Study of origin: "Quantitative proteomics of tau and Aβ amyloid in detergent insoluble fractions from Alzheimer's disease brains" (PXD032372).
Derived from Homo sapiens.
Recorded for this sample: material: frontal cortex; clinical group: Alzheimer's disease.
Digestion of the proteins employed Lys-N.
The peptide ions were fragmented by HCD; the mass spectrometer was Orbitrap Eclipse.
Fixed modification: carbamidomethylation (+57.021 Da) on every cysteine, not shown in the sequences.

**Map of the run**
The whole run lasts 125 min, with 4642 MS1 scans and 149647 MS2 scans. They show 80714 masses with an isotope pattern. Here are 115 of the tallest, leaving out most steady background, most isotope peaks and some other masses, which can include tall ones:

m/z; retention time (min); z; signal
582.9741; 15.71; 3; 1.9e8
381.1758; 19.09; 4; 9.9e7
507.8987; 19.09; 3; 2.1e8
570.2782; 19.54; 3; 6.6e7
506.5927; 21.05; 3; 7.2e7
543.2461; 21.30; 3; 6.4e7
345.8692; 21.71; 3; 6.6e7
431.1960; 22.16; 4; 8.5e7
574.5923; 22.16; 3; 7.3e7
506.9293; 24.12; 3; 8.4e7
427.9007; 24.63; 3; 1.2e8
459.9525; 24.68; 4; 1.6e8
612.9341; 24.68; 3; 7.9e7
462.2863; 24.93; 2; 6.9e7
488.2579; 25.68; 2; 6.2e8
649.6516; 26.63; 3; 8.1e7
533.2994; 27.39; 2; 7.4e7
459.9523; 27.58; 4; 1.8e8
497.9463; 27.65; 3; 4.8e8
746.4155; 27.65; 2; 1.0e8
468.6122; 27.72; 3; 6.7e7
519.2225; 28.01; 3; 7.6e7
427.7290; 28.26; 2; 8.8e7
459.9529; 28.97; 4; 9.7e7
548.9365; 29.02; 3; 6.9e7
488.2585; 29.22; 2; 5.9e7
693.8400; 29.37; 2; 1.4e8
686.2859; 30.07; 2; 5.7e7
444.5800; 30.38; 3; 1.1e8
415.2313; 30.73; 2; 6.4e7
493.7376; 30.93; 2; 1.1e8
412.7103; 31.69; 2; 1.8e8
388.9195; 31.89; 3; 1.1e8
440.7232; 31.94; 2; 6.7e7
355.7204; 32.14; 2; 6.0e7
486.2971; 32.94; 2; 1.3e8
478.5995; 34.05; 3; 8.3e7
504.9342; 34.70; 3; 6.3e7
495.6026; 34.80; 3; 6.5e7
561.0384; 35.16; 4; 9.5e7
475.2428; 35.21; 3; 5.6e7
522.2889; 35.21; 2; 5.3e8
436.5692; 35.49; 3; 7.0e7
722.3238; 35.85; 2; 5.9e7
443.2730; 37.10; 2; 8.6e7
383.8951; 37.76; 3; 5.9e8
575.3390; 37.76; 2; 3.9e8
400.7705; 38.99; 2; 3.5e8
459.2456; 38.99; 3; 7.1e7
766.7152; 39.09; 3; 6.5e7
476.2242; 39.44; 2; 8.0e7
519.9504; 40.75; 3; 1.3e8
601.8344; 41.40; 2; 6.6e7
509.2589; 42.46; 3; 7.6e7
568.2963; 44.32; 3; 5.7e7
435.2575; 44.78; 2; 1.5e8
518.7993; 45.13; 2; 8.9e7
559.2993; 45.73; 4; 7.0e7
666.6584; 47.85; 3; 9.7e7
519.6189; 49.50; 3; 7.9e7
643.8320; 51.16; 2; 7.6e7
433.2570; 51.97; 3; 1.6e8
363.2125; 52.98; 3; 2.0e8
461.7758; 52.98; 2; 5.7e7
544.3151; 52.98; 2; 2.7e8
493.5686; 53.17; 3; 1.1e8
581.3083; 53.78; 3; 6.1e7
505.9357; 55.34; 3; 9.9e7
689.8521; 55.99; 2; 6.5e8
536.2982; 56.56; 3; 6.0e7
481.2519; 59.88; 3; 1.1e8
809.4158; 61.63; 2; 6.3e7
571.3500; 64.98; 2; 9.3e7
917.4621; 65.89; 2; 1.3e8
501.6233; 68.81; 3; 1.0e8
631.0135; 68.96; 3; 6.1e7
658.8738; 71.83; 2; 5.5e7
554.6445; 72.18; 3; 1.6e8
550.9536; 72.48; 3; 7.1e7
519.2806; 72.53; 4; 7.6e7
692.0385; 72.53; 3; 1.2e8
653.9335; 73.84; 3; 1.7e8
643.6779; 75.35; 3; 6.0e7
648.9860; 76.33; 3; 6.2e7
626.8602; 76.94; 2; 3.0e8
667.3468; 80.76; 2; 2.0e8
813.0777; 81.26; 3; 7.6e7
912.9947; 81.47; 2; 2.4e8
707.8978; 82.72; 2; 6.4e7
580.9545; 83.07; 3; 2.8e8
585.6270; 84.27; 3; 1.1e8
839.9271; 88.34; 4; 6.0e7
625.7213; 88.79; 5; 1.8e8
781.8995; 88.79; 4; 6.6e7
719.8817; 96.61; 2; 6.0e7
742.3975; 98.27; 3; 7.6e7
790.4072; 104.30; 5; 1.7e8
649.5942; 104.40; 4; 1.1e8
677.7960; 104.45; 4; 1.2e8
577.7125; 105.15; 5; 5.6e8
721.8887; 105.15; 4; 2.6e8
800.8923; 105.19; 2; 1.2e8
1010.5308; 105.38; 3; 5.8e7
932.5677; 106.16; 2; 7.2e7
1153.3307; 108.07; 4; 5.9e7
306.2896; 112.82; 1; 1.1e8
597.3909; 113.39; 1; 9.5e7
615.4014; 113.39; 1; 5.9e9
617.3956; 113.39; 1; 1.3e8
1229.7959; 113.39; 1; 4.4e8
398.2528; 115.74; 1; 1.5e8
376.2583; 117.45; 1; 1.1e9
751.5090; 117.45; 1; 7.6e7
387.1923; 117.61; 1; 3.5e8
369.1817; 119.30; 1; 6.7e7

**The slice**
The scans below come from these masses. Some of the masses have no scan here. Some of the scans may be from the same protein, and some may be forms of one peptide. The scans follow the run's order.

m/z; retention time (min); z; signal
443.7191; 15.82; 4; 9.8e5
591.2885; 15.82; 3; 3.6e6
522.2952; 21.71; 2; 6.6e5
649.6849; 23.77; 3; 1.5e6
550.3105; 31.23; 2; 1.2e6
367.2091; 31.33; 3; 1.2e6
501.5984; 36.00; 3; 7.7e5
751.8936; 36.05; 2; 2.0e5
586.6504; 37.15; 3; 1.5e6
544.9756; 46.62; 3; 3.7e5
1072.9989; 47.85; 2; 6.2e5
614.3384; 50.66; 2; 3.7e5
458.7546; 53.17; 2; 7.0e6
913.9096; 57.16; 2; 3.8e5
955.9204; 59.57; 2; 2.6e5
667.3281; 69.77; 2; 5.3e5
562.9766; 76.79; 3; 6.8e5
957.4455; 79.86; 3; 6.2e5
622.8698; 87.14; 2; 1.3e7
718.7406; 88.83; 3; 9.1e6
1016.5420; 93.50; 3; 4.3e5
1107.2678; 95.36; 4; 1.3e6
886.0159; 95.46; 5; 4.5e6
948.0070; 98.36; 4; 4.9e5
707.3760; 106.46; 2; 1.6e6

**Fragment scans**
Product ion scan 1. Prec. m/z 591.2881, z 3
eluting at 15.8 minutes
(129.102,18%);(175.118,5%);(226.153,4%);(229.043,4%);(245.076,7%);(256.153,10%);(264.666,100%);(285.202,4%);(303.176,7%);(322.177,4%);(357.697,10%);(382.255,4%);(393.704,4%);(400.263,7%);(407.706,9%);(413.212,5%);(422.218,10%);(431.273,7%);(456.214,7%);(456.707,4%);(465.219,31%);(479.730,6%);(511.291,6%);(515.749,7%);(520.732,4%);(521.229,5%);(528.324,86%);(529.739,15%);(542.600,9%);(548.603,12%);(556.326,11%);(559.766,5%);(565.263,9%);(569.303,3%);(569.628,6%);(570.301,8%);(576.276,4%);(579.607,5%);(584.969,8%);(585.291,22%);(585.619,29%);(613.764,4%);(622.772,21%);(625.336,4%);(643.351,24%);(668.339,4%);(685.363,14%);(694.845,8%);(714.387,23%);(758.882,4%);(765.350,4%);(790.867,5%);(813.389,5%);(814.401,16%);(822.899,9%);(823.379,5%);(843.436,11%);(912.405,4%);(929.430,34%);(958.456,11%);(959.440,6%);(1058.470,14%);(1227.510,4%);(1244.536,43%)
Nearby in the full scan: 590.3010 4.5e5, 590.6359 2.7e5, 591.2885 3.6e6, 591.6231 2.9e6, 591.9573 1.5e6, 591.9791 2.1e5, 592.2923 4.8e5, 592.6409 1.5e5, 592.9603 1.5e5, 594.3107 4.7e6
Putative peptide: KRAAEEEDEADPKRQ
Match probability: 99%
Protein: Parathymosin (PTMS, P20962)
What each peak is: 264.666 [y4++], 528.324 [y4], 1244.536 [b11], 929.430 [b8], 465.219 [b8++], 585.619 [precursor-NH3+++], 643.351 [y5], 714.387 [y6], 585.291 [precursor-H2O+++], 622.772 [b11++], 814.401 [b7], 529.739 [b9++], 685.363 [b6], 1058.470 [b9], 556.326 [b5], 958.456 [y8], 843.436 [y7], 422.218 [y7++], 357.697 [y6++], 256.153 [y4-NH3++], 407.706 [b7++], 565.263 [b10++], 245.076 [int ED], 456.214 [b8-H2O++], 431.273 [y3], 303.176 [y2], 479.730 [y8++], 511.291 [y4-NH3], 413.212 [y7-H2O++], 813.389 [b14++], 521.229 [b9-NH3++], 456.707 [b8-NH3++], 613.764 [b11-H2O++], 322.177 [y5++], 625.336 [y5-H2O], 226.153 [int PK], 1227.510 [b11-NH3], 912.405 [b8-NH3], 285.202 [b2], 520.732 [b9-H2O++], 382.255 [int PKR], 668.339 [b6-NH3]

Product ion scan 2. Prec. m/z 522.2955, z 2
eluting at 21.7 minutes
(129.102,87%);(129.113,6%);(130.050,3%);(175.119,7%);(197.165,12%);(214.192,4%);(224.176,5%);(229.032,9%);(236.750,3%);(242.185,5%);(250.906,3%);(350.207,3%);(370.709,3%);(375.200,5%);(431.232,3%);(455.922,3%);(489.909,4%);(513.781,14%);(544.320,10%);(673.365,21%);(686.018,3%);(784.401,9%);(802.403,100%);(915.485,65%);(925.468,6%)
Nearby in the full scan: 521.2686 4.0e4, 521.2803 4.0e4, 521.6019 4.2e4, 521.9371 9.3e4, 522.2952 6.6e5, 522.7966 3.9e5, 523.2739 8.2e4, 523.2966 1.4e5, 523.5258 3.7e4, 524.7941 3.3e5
Putative peptide: KIEELQQR
Match probability: 99%
Protein: GRIP1-associated protein 1 (GRIPAP1, Q4V328)
What each peak is: 802.403 [y6], 915.485 [y7], 673.365 [y5], 513.781 [precursor-NH3++], 544.320 [y4], 784.401 [y6-H2O], 175.119 [y1], 129.113 [imm(R)], 242.185 [b2], 224.176 [b2-H2O], 214.192 [a2], 431.232 [y3]

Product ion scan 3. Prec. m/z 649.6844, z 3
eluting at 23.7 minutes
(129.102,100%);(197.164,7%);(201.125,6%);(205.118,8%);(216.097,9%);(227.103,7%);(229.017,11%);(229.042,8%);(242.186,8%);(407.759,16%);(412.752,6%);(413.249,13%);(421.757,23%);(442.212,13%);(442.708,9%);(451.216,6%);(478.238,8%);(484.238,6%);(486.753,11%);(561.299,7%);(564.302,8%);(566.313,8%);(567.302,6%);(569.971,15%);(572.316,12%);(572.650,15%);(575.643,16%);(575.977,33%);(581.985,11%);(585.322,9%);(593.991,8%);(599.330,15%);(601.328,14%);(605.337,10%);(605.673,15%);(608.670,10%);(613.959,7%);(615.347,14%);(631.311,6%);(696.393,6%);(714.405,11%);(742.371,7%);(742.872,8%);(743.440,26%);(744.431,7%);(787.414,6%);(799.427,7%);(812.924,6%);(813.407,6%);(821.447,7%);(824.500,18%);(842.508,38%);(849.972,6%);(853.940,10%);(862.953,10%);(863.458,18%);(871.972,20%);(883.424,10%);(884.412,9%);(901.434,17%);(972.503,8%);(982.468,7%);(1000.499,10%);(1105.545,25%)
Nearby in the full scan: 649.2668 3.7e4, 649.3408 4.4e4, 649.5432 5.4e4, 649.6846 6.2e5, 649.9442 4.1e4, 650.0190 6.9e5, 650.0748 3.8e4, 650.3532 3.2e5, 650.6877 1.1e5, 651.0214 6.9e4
Putative peptide: KISQGTKVPEEKTTNTVS
Match probability: 90%
Protein: Protein kinase C beta type (PRKCB, P05771)
What each peak is: 842.508 [b8], 743.440 [b7], 1105.545 [y10], 421.757 [b8++], 871.972 [b16++], 824.500 [b8-H2O], 863.458 [b16-NH3++], 599.330 [b11++], 615.347 [b6], 413.249 [b8-NH3++], 862.953 [b16-H2O++], 205.118 [y2], 242.186 [b2], 821.447 [b15++], 412.752 [b8-H2O++], 812.924 [b15-NH3++], 484.238 [int PEEK]

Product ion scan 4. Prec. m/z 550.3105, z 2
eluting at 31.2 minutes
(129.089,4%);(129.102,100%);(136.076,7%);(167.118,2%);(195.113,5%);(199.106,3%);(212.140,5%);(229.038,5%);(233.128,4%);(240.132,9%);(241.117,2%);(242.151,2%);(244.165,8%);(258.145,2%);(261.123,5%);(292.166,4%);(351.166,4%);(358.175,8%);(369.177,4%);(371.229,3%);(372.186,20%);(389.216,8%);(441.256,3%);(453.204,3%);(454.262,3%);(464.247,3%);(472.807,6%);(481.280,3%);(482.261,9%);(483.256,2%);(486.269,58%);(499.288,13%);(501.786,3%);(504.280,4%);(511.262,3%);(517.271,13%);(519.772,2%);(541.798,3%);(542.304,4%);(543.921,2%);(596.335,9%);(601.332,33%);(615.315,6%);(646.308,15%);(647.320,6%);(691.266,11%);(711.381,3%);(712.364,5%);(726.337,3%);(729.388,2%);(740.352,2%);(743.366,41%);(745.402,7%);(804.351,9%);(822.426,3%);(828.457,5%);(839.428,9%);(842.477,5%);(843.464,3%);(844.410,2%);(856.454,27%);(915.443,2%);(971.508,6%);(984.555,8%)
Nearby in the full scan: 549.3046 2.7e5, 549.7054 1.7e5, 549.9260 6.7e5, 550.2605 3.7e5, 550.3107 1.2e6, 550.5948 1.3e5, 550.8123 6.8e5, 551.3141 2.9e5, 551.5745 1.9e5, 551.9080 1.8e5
Putative peptide: KEIQPPYKP
Match probability: 99%
Protein: Protein kinase C beta type (PRKCB, P05771)
What each peak is: 486.269 [y8++], 601.332 [y5], 856.454 [b7], 499.288 [b4], 596.335 [b5], 482.261 [b4-NH3], 839.428 [b7-NH3], 240.132 [b2-H2O], 244.165 [y2], 984.555 [b8], 358.175 [int PPY], 136.076 [imm(Y)], 971.508 [y8], 842.477 [y7], 828.457 [a7], 712.364 [y6-NH3], 504.280 [y4], 371.229 [b3], 541.798 [precursor-NH3++], 481.280 [b4-H2O], 258.145 [b2], 729.388 [y6], 241.117 [b2-NH3]
Probable second peptide in the scan: KM(ox)NEDGLTPEQRVD [z=3] - 389.216 [y3], 517.271 [y4], 691.266 [b6], 743.366 [y6], 804.351 [b7], 844.410 [y7]

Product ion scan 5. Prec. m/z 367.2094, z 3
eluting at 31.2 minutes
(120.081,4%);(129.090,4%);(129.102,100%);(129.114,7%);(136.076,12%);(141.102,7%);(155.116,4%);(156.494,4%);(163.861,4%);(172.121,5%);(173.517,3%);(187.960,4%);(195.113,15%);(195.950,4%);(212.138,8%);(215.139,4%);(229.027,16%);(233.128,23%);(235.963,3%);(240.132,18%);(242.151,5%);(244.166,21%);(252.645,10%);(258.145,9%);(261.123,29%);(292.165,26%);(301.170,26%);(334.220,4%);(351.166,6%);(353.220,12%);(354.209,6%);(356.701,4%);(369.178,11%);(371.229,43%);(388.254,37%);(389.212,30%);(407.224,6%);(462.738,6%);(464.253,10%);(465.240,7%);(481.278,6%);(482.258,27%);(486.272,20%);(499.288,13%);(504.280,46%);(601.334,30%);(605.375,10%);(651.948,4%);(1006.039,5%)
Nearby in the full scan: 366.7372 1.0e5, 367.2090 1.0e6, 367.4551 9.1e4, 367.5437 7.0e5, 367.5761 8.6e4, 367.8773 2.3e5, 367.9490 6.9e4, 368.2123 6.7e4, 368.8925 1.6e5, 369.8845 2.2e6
Same neutral mass as scan 4, at another charge and at about the same time. Recurring here: that scan's b2, b3, b4, y2, y4 and y5.
Putative peptide: KEIQPPYKP
Match probability: 99%
Protein: Protein kinase C beta type (PRKCB, P05771)
What each peak is: 504.280 [y4], 371.229 [b3], 601.334 [y5], 261.123 [int PY], 482.258 [b4-NH3], 301.170 [y5++], 292.165 [int YK], 233.128 [int PY-CO], 244.166 [y2], 486.272 [y4-H2O], 240.132 [b2-H2O], 195.113 [int PP], 499.288 [b4], 353.220 [b3-H2O], 136.076 [imm(Y)], 252.645 [y4++], 258.145 [b2], 481.278 [b4-H2O], 407.224 [y3], 242.151 [int IQ]

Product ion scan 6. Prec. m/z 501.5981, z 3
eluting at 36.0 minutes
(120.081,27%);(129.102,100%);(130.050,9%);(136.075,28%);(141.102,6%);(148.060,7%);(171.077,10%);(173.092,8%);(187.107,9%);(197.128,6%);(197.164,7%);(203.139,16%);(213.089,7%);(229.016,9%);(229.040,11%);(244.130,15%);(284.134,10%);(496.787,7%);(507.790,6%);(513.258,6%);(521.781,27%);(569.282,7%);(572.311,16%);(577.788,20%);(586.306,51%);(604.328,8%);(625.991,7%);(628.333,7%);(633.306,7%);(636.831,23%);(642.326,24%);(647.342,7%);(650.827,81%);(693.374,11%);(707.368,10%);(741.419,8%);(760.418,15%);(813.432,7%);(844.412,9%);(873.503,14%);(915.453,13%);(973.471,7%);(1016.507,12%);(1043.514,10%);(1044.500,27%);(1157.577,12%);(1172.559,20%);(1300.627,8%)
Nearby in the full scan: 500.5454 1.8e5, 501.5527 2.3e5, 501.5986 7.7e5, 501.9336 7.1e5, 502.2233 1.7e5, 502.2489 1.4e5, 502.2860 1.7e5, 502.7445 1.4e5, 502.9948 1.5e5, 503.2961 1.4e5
Putative peptide: KQAETSRLQEELA
Match probability: 90%
Protein: GRIP1-associated protein 1 (GRIPAP1, Q4V328)
What each peak is: 650.827 [b11++], 586.306 [b10++], 521.781 [b9++], 120.081 [b2-H2O++], 577.788 [b10-NH3++], 203.139 [y2], 1157.577 [y10-H2O], 707.368 [b12++]

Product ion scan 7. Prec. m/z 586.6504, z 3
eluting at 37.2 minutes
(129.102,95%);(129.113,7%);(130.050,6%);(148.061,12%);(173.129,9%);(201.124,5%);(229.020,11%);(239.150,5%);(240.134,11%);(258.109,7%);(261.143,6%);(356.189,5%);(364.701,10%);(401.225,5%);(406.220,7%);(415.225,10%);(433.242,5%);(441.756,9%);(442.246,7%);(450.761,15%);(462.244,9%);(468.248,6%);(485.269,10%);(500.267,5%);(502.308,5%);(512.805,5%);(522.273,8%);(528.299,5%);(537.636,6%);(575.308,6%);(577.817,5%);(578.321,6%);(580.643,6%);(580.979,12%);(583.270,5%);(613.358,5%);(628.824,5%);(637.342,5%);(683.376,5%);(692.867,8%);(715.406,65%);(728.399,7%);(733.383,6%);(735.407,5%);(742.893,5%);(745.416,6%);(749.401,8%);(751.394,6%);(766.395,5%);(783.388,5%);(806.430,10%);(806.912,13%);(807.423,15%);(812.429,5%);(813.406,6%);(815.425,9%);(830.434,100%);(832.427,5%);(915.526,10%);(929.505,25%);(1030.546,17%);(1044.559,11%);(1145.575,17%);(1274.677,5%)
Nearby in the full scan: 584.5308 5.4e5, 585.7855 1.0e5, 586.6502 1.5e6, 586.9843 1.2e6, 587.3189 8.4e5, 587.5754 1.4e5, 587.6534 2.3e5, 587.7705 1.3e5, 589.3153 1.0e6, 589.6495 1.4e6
Putative peptide: KQEVKDTVDGQRILE
Match probability: 99%
Protein: GRIP1-associated protein 1 (GRIPAP1, Q4V328)
What each peak is: 830.434 [y7], 715.406 [y6], 929.505 [y8], 1030.546 [y9], 1145.575 [y10], 806.912 [y14-NH3++], 148.061 [y1], 580.979 [precursor-NH3+++], 240.134 [b2-NH3], 364.701 [b6++], 415.225 [b7++], 806.430 [y14-H2O++], 485.269 [b4], 173.129 [int TV-CO], 815.425 [y14++], 749.401 [b13++], 522.273 [b9++], 692.867 [b12++], 728.399 [b6], 406.220 [b7-H2O++], 258.109 [int QE], 129.113 [imm(R)], 751.394 [y13++], 130.050 [y1-H2O], 261.143 [y2], 468.248 [b4-NH3], 580.643 [precursor-H2O+++], 813.406 [y7-NH3], 239.150 [b2-H2O], 356.189 [b6-NH3++], 812.429 [b7-NH3], 637.342 [y11++], 613.358 [b5], 742.893 [y13-NH3++], 201.124 [int TV], 628.824 [y11-NH3++]

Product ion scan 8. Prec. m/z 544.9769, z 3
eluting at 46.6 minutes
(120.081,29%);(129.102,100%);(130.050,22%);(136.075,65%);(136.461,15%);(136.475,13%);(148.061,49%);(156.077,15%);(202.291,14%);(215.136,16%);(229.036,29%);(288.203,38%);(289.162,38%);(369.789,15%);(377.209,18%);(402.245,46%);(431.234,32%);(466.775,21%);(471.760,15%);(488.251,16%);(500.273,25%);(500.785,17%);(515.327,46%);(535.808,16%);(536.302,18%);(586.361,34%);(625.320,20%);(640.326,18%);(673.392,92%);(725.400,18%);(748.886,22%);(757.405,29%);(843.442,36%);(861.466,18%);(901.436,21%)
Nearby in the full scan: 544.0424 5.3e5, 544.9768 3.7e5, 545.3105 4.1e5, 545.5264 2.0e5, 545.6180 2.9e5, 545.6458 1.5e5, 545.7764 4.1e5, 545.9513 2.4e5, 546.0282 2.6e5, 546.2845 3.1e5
Putative peptide: KYRPASASVSALIGGR
Match probability: 90%
Protein: Isoform Crk-I of Adapter molecule crk (CRK, P46108-2)
What each peak is: 673.392 [y7], 136.075 [imm(Y)], 515.327 [y5], 402.245 [y4], 289.162 [y3], 843.442 [b8-H2O], 586.361 [y6], 431.234 [b8++], 757.405 [b7-NH3], 500.273 [y11-H2O++], 861.466 [b8], 536.302 [y12-NH3++], 535.808 [y12-H2O++], 471.760 [b9-H2O++]

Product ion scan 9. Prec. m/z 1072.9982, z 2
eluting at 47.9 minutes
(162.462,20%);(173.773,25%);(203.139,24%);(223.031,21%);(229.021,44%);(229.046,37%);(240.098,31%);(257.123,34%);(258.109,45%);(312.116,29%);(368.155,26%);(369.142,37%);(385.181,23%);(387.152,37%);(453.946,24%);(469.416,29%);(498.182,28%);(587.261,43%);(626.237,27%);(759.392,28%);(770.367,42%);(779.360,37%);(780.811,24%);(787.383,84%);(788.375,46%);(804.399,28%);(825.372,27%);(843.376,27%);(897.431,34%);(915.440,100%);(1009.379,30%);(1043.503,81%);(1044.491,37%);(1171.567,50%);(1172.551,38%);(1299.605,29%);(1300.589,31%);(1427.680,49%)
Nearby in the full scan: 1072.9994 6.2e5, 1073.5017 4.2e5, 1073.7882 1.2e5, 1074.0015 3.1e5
Putative peptide: KEAEESLQQQQQEQEEAL
Match probability: 90%
Protein: GRIP1-associated protein 1 (GRIPAP1, Q4V328)
What each peak is: 915.440 [b8], 787.383 [b7], 1043.503 [b9], 1171.567 [b10], 1427.680 [b12], 587.261 [b5], 770.367 [b7-NH3], 369.142 [int EQE-H2O], 387.152 [int EQE], 897.431 [b8-H2O], 1299.605 [b11], 759.392 [a7], 203.139 [y2], 385.181 [int QQQ]

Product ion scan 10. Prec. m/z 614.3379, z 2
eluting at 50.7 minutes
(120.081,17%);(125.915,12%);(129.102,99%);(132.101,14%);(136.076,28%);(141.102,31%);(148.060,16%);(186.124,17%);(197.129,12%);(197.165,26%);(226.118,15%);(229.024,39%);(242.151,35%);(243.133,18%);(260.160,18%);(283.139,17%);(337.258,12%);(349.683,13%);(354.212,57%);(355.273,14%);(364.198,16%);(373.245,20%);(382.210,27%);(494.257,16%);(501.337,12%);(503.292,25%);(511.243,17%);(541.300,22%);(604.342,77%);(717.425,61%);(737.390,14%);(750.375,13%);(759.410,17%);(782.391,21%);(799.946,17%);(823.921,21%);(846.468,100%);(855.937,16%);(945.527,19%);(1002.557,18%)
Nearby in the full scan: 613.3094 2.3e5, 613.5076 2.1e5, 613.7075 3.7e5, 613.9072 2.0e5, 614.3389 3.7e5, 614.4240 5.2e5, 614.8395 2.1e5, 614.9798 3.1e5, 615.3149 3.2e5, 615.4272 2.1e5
Putative peptide: KN(-nh3)GVELTSLRQ
Match probability: 70%
Protein: GRIP1-associated protein 1 (GRIPAP1, Q4V328), if the peptide is right
What each peak is: 846.468 [y7], 604.342 [y5], 717.425 [y6], 354.212 [a4], 382.210 [b4], 503.292 [y4], 541.300 [b10++], 945.527 [y8], 1002.557 [y9], 511.243 [b5], 283.139 [b3], 364.198 [b4-H2O], 226.118 [b2]

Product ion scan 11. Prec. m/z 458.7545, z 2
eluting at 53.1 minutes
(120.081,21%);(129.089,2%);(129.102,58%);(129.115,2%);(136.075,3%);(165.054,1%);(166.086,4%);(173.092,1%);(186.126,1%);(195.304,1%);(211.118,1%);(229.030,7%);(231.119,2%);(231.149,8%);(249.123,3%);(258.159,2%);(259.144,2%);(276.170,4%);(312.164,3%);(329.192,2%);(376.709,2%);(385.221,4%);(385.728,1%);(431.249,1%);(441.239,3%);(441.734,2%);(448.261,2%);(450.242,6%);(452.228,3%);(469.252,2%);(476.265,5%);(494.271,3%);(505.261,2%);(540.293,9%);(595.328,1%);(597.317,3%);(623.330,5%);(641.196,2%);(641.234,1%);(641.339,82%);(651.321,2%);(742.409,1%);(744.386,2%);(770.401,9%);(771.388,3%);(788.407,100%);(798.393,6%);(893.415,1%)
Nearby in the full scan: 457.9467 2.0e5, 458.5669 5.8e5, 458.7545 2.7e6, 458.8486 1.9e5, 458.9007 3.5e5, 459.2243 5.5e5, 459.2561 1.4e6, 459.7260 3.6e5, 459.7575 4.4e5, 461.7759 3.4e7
Putative peptide: KFTARFF
Match probability: 95%
Protein: Protein kinase C beta type (PRKCB, P05771) (or a close relative)
What each peak is: 788.407 [y6], 641.339 [y5], 120.081 [imm(F)], 770.401 [y6-H2O], 540.293 [y4], 450.242 [precursor-NH3++], 623.330 [y5-H2O], 166.086 [y1], 276.170 [b2], 452.228 [y3-NH3], 771.388 [y6-NH3], 312.164 [y5-H2O++], 249.123 [int FT], 258.159 [b2-H2O], 129.115 [imm(R)], 259.144 [b2-NH3], 469.252 [y3], 329.192 [int TAR], 448.261 [b4], 173.092 [int TA]

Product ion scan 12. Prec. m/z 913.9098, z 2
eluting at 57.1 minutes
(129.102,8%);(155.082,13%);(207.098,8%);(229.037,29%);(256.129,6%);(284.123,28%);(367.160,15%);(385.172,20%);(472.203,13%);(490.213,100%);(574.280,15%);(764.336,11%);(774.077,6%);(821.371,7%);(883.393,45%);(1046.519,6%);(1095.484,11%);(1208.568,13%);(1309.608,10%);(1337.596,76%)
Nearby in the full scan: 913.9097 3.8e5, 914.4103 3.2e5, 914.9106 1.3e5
Putative peptide: KECVGPPDPDLEPGETS
Match probability: 90%
Protein: GRIP1-associated protein 1 (GRIPAP1, Q4V328)
What each peak is: 490.213 [y5], 1337.596 [b12], 883.393 [b8], 284.123 [int EPG], 385.172 [int PGET], 367.160 [int GPPD], 155.082 [int GP], 472.203 [y5-H2O], 1208.568 [b11], 1095.484 [b10], 1309.608 [a12], 207.098 [y2]

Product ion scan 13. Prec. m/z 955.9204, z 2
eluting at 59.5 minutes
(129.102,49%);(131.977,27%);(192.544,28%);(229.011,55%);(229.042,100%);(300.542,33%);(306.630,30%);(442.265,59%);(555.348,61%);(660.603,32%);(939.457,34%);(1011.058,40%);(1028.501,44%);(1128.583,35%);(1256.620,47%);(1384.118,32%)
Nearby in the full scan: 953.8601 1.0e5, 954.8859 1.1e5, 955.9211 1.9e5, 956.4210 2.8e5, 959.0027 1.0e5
Putative peptide: KDVVIQDDDVECTM(ox)VE
Match probability: 90%
Protein: Protein kinase C beta type (PRKCB, P05771) (or a close relative)
What each peak is: 555.348 [b5], 442.265 [b4], 1256.620 [b11], 1028.501 [b9]

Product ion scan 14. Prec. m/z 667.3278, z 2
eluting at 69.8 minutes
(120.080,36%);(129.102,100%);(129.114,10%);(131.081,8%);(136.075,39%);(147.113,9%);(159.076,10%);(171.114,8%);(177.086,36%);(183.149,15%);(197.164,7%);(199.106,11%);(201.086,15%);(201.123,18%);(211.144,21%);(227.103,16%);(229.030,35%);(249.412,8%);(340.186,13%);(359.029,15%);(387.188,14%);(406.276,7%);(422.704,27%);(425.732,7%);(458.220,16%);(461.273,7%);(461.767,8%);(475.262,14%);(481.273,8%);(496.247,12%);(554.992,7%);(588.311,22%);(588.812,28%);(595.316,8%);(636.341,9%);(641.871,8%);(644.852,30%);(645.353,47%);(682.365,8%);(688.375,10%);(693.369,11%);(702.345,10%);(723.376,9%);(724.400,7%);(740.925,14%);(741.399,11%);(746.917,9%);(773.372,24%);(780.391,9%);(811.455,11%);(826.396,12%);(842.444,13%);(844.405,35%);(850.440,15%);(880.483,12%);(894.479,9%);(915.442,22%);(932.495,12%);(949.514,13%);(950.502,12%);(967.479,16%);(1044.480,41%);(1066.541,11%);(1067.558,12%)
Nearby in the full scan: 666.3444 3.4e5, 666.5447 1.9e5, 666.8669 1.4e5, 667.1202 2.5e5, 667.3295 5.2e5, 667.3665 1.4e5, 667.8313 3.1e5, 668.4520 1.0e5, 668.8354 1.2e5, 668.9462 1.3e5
Putative peptide: (ac)-SEKSVEAAAELSA
Match probability: 99%
Protein: Parathymosin (PTMS, P20962)
What each peak is: 1044.480 [b10], 177.086 [y2], 844.405 [b8], 422.704 [b8++], 773.372 [b7], 915.442 [b9], 458.220 [b9++], 387.188 [b3], 826.396 [b8-H2O], 159.076 [y2-H2O]

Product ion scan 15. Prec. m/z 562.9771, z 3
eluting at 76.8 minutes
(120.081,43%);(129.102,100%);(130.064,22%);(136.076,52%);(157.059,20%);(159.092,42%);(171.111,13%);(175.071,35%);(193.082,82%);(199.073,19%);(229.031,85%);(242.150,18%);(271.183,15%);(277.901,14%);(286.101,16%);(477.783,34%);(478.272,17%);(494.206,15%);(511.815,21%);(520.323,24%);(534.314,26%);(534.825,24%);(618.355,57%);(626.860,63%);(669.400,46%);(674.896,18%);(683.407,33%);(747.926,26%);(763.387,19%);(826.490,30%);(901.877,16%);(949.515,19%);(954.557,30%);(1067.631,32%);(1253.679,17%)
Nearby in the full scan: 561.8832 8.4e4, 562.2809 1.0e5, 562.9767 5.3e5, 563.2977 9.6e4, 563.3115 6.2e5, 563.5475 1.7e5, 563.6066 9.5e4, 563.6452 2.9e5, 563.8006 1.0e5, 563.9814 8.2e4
Putative peptide: KRLLWEQLQGLESS
Match probability: 90%
Protein: GRIP1-associated protein 1 (GRIPAP1, Q4V328)
What each peak is: 193.082 [y2], 626.860 [b10++], 618.355 [b10-NH3++], 159.092 [imm(W)], 175.071 [y2-H2O], 477.783 [b7++], 683.407 [b11++], 1067.631 [b8], 826.490 [b6], 954.557 [b7], 747.926 [b12++], 534.314 [b8++], 674.896 [b11-NH3++], 242.150 [int QL], 171.111 [int GL]

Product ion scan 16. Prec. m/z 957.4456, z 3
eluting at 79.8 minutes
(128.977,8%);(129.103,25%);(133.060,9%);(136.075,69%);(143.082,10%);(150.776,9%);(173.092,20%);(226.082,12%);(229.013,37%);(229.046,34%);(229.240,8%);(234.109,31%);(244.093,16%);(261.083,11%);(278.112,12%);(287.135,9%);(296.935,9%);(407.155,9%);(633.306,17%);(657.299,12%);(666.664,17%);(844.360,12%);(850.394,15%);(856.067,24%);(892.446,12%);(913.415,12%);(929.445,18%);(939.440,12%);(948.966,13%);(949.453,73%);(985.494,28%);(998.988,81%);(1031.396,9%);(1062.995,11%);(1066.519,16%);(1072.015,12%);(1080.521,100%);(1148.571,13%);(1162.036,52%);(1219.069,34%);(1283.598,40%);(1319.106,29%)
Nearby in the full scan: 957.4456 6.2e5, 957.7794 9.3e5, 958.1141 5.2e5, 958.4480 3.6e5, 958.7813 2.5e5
Putative peptide: PTGTYHGDSDLQLERINVYYNEATGG
Match probability: 90%
Protein: Tubulin beta-4B chain (TUBB4B, P68371) (or a close relative)
What each peak is: 1080.521 [b19++], 998.988 [b18++], 949.453 [b17++], 136.075 [imm(Y)], 1162.036 [b20++], 1283.598 [b22++], 1219.069 [b21++], 234.109 [y3], 1319.106 [b23++], 173.092 [int AT], 244.093 [int NE], 226.082 [int NE-H2O], 892.446 [b16++], 1072.015 [b19-NH3++], 657.299 [b6], 278.112 [int YN], 287.135 [y4-H2O], 407.155 [int YNE], 1031.396 [b10], 133.060 [y2]

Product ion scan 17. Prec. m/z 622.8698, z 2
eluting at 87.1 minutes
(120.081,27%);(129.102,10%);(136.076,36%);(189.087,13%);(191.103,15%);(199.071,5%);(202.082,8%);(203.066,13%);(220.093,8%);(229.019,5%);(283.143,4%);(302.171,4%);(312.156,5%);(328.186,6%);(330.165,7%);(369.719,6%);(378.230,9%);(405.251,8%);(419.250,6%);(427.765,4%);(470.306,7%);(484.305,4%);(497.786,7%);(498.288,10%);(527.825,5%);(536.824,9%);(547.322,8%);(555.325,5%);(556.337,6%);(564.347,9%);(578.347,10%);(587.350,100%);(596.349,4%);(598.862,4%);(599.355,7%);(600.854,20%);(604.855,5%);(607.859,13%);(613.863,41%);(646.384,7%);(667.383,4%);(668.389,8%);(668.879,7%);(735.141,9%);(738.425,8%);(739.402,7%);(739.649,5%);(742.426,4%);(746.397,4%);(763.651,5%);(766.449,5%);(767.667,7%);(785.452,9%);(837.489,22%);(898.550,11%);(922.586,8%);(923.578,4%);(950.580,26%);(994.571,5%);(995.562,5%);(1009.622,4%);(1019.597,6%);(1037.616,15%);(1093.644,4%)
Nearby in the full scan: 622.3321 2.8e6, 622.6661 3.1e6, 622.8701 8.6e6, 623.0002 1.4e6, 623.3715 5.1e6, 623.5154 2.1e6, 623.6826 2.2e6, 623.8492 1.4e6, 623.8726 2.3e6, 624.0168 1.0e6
Putative peptide: (ac)-SSLIRRVISTA
Match probability: 99%
Protein: 2-iminobutanoate/2-iminopropanoate deaminase (RIDA, P52758)
What each peak is: 613.863 [precursor-H2O++], 950.580 [b8-NH3], 837.489 [b7-NH3], 191.103 [y2], 1037.616 [b9-NH3], 189.087 [a2], 898.550 [y8-NH3], 578.347 [b10++], 785.452 [y7-NH3], 378.230 [b6++], 738.425 [b6-NH3], 330.165 [b3], 599.355 [b5], 646.384 [y6], 470.306 [int SLIR], 369.719 [b6-NH3++], 419.250 [b7-NH3++], 527.825 [b9++], 312.156 [b3-H2O], 199.071 [b2-H2O], 484.305 [b8++], 427.765 [b7++], 302.171 [a3]

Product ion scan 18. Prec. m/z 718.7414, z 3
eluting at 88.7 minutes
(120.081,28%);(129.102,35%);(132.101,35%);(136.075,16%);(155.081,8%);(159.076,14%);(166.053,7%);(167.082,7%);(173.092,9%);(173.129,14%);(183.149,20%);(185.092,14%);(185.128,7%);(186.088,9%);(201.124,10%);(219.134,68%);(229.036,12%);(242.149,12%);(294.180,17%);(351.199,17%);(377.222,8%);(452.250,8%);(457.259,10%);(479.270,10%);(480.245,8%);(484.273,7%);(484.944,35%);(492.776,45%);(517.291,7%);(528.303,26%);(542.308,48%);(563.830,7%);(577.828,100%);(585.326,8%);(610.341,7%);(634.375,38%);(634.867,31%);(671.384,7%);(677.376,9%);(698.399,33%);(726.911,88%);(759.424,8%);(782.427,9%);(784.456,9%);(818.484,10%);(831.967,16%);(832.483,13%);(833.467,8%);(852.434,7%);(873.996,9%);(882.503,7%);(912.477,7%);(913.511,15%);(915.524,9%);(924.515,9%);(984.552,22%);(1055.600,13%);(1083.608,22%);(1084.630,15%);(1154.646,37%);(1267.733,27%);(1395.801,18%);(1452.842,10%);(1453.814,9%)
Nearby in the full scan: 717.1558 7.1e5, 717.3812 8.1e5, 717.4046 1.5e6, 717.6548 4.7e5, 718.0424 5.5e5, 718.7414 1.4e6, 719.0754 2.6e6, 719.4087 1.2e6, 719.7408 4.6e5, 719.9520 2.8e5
Putative peptide: KGSRIEIEAVAIQGPLTTASL
Match probability: 99%
Protein: 2-iminobutanoate/2-iminopropanoate deaminase (RIDA, P52758)
What each peak is: 577.828 [b11++], 726.911 [b14++], 219.134 [y2], 542.308 [b10++], 492.776 [b9++], 634.375 [b12++], 1154.646 [b11], 132.101 [y1], 698.399 [b13++], 1267.733 [b12], 1083.608 [b10], 984.552 [b9], 1395.801 [b13], 831.967 [b16++], 913.511 [b8], 159.076 [int AS], 242.149 [int IQ], 201.124 [y2-H2O], 457.259 [b8++], 784.456 [b7], 186.088 [int QG], 873.996 [b17-NH3++], 924.515 [b18-NH3++], 173.092 [int TA], 759.424 [y8], 155.081 [int GP], 671.384 [b6], 484.273 [int PLTTA], 185.128 [int AI], 882.503 [b17++]

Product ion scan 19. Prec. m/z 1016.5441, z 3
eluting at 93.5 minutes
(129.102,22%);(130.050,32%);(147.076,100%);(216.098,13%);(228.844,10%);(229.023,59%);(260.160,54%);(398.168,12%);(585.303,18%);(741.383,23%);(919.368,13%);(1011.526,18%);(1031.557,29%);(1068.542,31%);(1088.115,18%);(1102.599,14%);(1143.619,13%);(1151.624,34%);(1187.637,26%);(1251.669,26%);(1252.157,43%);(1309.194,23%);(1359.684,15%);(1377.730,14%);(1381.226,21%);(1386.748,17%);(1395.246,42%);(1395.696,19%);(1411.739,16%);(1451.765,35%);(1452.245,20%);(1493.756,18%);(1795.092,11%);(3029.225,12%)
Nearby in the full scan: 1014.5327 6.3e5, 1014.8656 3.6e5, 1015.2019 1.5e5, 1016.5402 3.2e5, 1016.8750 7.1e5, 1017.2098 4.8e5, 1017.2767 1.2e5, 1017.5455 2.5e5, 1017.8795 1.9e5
Putative peptide: KEGAAGAGVAQAGPLVDGELLRLQAENTALQ
Match probability: 90%
Protein: GRIP1-associated protein 1 (GRIPAP1, Q4V328)
What each peak is: 147.076 [y1], 260.160 [y2], 1451.765 [y30-NH3++], 1151.624 [b24++], 130.050 [y1-NH3], 1068.542 [b13], 1251.669 [b26++], 741.383 [b9], 585.303 [b7], 1011.526 [b12], 1386.748 [y29-H2O++], 1377.730 [b16], 1143.619 [y10], 216.098 [int NT]

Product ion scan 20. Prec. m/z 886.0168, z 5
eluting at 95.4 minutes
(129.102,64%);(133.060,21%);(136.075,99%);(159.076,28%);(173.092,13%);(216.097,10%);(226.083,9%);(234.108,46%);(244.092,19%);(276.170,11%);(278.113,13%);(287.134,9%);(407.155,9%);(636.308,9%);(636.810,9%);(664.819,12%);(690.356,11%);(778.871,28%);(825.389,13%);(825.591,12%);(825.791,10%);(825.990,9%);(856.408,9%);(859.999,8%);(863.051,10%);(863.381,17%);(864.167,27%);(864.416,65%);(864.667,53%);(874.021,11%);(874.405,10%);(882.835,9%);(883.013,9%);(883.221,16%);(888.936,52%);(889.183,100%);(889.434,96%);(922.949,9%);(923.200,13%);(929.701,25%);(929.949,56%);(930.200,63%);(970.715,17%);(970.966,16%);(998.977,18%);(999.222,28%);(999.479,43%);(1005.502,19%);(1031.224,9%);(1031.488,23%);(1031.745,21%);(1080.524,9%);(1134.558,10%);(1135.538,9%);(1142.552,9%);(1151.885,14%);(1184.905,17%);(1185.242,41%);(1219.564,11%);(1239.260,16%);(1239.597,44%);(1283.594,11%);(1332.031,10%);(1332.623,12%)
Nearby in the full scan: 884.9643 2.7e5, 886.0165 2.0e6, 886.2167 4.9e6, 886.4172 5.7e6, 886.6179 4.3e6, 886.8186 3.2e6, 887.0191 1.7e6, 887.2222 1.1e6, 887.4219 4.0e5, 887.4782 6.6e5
Putative peptide: KFWEVISDEHGIDPTGTYHGDSDLQLERINVYYNEATGG
Match probability: 90%
Protein: Tubulin beta-4B chain (TUBB4B, P68371) (or a close relative)
What each peak is: 136.075 [imm(Y)], 234.108 [y3], 1239.597 [b32+++ isotope], 1185.242 [b31+++ isotope], 778.871 [b13++], 133.060 [y2], 1005.502 [b8], 863.381 [b23+++ isotope], 1184.905 [b31+++], 1239.260 [b32+++], 1151.885 [b30+++], 664.819 [b11++], 276.170 [b2], 690.356 [b5], 1134.558 [b9], 216.097 [y3-H2O], 863.051 [b23+++], 636.810 [b10++ isotope], 636.308 [b10++], 407.155 [int YNE], 287.134 [y4-H2O], 1135.538 [b20++]

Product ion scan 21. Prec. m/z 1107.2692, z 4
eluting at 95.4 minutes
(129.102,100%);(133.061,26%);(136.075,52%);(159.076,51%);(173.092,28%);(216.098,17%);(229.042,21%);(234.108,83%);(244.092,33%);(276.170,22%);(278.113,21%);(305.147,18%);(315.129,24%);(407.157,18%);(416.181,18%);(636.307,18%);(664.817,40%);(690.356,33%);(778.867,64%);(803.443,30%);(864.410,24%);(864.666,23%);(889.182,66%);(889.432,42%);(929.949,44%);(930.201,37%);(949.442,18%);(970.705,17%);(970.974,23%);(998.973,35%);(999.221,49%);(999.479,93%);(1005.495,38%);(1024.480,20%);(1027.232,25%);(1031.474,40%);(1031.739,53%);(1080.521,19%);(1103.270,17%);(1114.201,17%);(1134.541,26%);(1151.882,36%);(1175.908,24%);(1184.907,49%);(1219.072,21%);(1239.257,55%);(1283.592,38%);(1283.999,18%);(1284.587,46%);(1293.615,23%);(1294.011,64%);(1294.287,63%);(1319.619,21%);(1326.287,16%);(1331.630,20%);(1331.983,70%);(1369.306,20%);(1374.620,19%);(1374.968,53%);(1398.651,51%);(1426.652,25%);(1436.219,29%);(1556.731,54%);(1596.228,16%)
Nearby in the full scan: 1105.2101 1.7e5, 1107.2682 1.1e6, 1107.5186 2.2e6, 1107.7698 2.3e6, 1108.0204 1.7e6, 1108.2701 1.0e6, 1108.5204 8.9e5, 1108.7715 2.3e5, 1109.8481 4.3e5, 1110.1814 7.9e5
Same neutral mass as scan 20, at another charge and at about the same time. The peaks in common include that scan's b10++, b11++, b13++, b30+++, b31+++, b32+++, y2 and y3.
Putative peptide: KFWEVISDEHGIDPTGTYHGDSDLQLERINVYYNEATGG
Match probability: 90%
Protein: Tubulin beta-4B chain (TUBB4B, P68371) (or a close relative)
What each peak is: 234.108 [y3], 778.867 [b13++], 1239.257 [b32+++], 1556.731 [b13], 136.075 [imm(Y)], 1184.907 [b31+++], 664.817 [b11++], 1005.495 [b8], 1151.882 [b30+++], 690.356 [b5], 803.443 [b6], 133.061 [y2], 1134.541 [b9], 1426.652 [y26-H2O++], 315.129 [int NEA], 1293.615 [b33+++], 276.170 [b2], 1331.630 [b34+++], 1374.620 [b35+++], 636.307 [b10++], 416.181 [y5-H2O], 407.157 [int YNE], 305.147 [y4], 216.098 [y3-H2O]

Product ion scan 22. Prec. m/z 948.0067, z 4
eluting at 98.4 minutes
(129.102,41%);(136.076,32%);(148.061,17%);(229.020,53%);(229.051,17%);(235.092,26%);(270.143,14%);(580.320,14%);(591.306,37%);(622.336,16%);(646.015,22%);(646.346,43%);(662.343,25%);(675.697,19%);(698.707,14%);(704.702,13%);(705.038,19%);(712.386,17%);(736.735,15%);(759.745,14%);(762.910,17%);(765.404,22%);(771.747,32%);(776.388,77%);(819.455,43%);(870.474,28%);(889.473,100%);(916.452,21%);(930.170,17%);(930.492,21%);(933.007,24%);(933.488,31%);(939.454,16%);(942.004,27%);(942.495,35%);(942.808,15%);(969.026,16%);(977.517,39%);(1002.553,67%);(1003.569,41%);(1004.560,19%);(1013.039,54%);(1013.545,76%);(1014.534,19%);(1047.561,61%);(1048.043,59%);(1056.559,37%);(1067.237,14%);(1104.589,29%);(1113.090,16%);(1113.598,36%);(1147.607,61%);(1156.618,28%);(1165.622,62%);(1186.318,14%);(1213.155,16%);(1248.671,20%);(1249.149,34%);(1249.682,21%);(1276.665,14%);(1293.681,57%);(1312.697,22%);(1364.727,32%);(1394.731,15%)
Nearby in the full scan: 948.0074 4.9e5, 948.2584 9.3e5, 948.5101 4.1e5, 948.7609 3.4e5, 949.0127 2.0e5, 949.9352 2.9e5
Putative peptide: KIANPVEGSSGRQVTITGSAASISLAQYLINARLSSE
Match probability: 99%
Protein: Poly(rC)-binding protein 1 (PCBP1, Q15365)
What each peak is: 889.473 [y8], 776.388 [y7], 1013.545 [b21++ isotope], 1002.553 [y9], 1165.622 [y10], 1147.607 [y10-H2O], 1047.561 [b22-H2O++], 1048.043 [b22-NH3++], 1293.681 [y11], 1013.039 [b21++], 819.455 [b16++], 977.517 [b20++], 591.306 [y5], 1056.559 [b22++], 1113.598 [b23++ isotope], 136.076 [imm(Y)], 1364.727 [y12], 933.488 [b19-NH3++], 1104.589 [b23-NH3++], 1156.618 [b24++], 942.004 [b19++], 235.092 [y2], 662.343 [y6], 933.007 [b19-H2O++], 1312.697 [b27++], 1248.671 [b26++], 675.697 [b21+++], 705.038 [b22+++ isotope], 712.386 [b14++], 762.910 [b15++], 148.061 [y1], 1113.090 [b23++], 1213.155 [b25++], 969.026 [b20-NH3++], 1394.731 [y27-H2O++], 1276.665 [y11-NH3], 580.320 [b17+++], 704.702 [b22+++]

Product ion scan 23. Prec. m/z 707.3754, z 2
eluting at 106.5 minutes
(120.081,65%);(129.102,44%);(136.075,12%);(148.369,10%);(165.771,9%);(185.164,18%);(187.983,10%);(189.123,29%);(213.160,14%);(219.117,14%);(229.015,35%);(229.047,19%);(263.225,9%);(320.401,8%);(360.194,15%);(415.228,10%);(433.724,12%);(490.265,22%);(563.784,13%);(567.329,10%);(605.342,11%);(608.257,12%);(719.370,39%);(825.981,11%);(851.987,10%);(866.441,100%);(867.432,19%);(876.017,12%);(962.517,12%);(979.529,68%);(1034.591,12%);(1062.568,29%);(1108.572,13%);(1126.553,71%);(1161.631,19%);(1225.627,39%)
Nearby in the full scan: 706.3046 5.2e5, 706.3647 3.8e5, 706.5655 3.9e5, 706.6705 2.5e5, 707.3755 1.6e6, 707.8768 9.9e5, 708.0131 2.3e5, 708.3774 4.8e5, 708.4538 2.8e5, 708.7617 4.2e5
Putative peptide: KLTDFNFLM(ox)VLG
Match probability: 90%
Protein: Protein kinase C beta type (PRKCB, P05771) (or a close relative)
What each peak is: 866.441 [b7], 1126.553 [b9], 979.529 [b8], 120.081 [imm(F)], 719.370 [b6], 1225.627 [b10], 1062.568 [b9-CH4SO], 189.123 [y2], 490.265 [b8++], 1161.631 [b10-CH4SO], 185.164 [int VL-CO], 360.194 [b6++], 213.160 [int VL], 1108.572 [y10-CH4SO], 563.784 [b9++], 433.724 [b7++]

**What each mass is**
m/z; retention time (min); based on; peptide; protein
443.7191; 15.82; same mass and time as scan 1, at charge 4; KRAAEEEDEADPKRQ; PTMS
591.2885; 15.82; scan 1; KRAAEEEDEADPKRQ; PTMS
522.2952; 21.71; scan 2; KIEELQQR; GRIPAP1
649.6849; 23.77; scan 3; KISQGTKVPEEKTTNTVS; PRKCB
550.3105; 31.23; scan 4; KEIQPPYKP; PRKCB
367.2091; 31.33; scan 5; KEIQPPYKP; PRKCB
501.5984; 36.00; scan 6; KQAETSRLQEELA; GRIPAP1
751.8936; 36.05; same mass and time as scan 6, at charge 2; KQAETSRLQEELA; GRIPAP1
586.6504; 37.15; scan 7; KQEVKDTVDGQRILE; GRIPAP1
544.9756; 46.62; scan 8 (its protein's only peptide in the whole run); KYRPASASVSALIGGR; CRK (rests on one peptide)
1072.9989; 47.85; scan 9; KEAEESLQQQQQEQEEAL; GRIPAP1
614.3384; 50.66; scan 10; KN(-nh3)GVELTSLRQ (uncertain); GRIPAP1, if the peptide is right
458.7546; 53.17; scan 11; KFTARFF; PRKCB (or a close relative)
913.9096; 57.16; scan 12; KECVGPPDPDLEPGETS; GRIPAP1
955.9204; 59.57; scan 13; KDVVIQDDDVECTM(ox)VE; PRKCB (or a close relative)
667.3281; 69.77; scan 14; (ac)-SEKSVEAAAELSA; PTMS
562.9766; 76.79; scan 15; KRLLWEQLQGLESS; GRIPAP1
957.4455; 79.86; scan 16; PTGTYHGDSDLQLERINVYYNEATGG; TUBB4B (or a close relative)
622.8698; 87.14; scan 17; (ac)-SSLIRRVISTA; RIDA
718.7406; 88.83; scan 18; KGSRIEIEAVAIQGPLTTASL; RIDA
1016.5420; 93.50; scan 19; KEGAAGAGVAQAGPLVDGELLRLQAENTALQ; GRIPAP1
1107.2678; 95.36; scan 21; KFWEVISDEHGIDPTGTYHGDSDLQLERINVYYNEATGG; TUBB4B (or a close relative)
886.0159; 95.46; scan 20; KFWEVISDEHGIDPTGTYHGDSDLQLERINVYYNEATGG; TUBB4B (or a close relative)
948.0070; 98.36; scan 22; KIANPVEGSSGRQVTITGSAASISLAQYLINARLSSE; PCBP1
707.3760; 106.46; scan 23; KLTDFNFLM(ox)VLG; PRKCB (or a close relative)

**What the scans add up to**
- Scans 1 and 14: 2 peptides of Parathymosin (PTMS, P20962). These scans cover residues 2-14 and 80-94 of its 102 residues.
- Scans 2, 6, 7, 9, 12, 15 and 19: 7 peptides of GRIP1-associated protein 1 (GRIPAP1, Q4V328). These scans cover residues 118-148, 203-229, 259-266, 530-547, 590-604 and 825-841 of its 841 residues. Scan 10 may belong here too.
- Scans 3, 4, 5, 11, 13 and 23: 5 peptides of Protein kinase C beta type (PRKCB, P05771). These scans cover residues 38-44, 309-326, 338-349, 375-390 and 611-619 of its 671 residues. 3 of the peptides could also come from a close relative.
- Scans 16, 20 and 21: 2 peptides of Tubulin beta-4B chain (TUBB4B, P68371). These scans cover residues 19-57 of its 445 residues. Each could also come from a close relative.
- Scans 17 and 18: 2 peptides of 2-iminobutanoate/2-iminopropanoate deaminase (RIDA, P52758). These scans cover residues 2-12 and 117-137 of its 137 residues.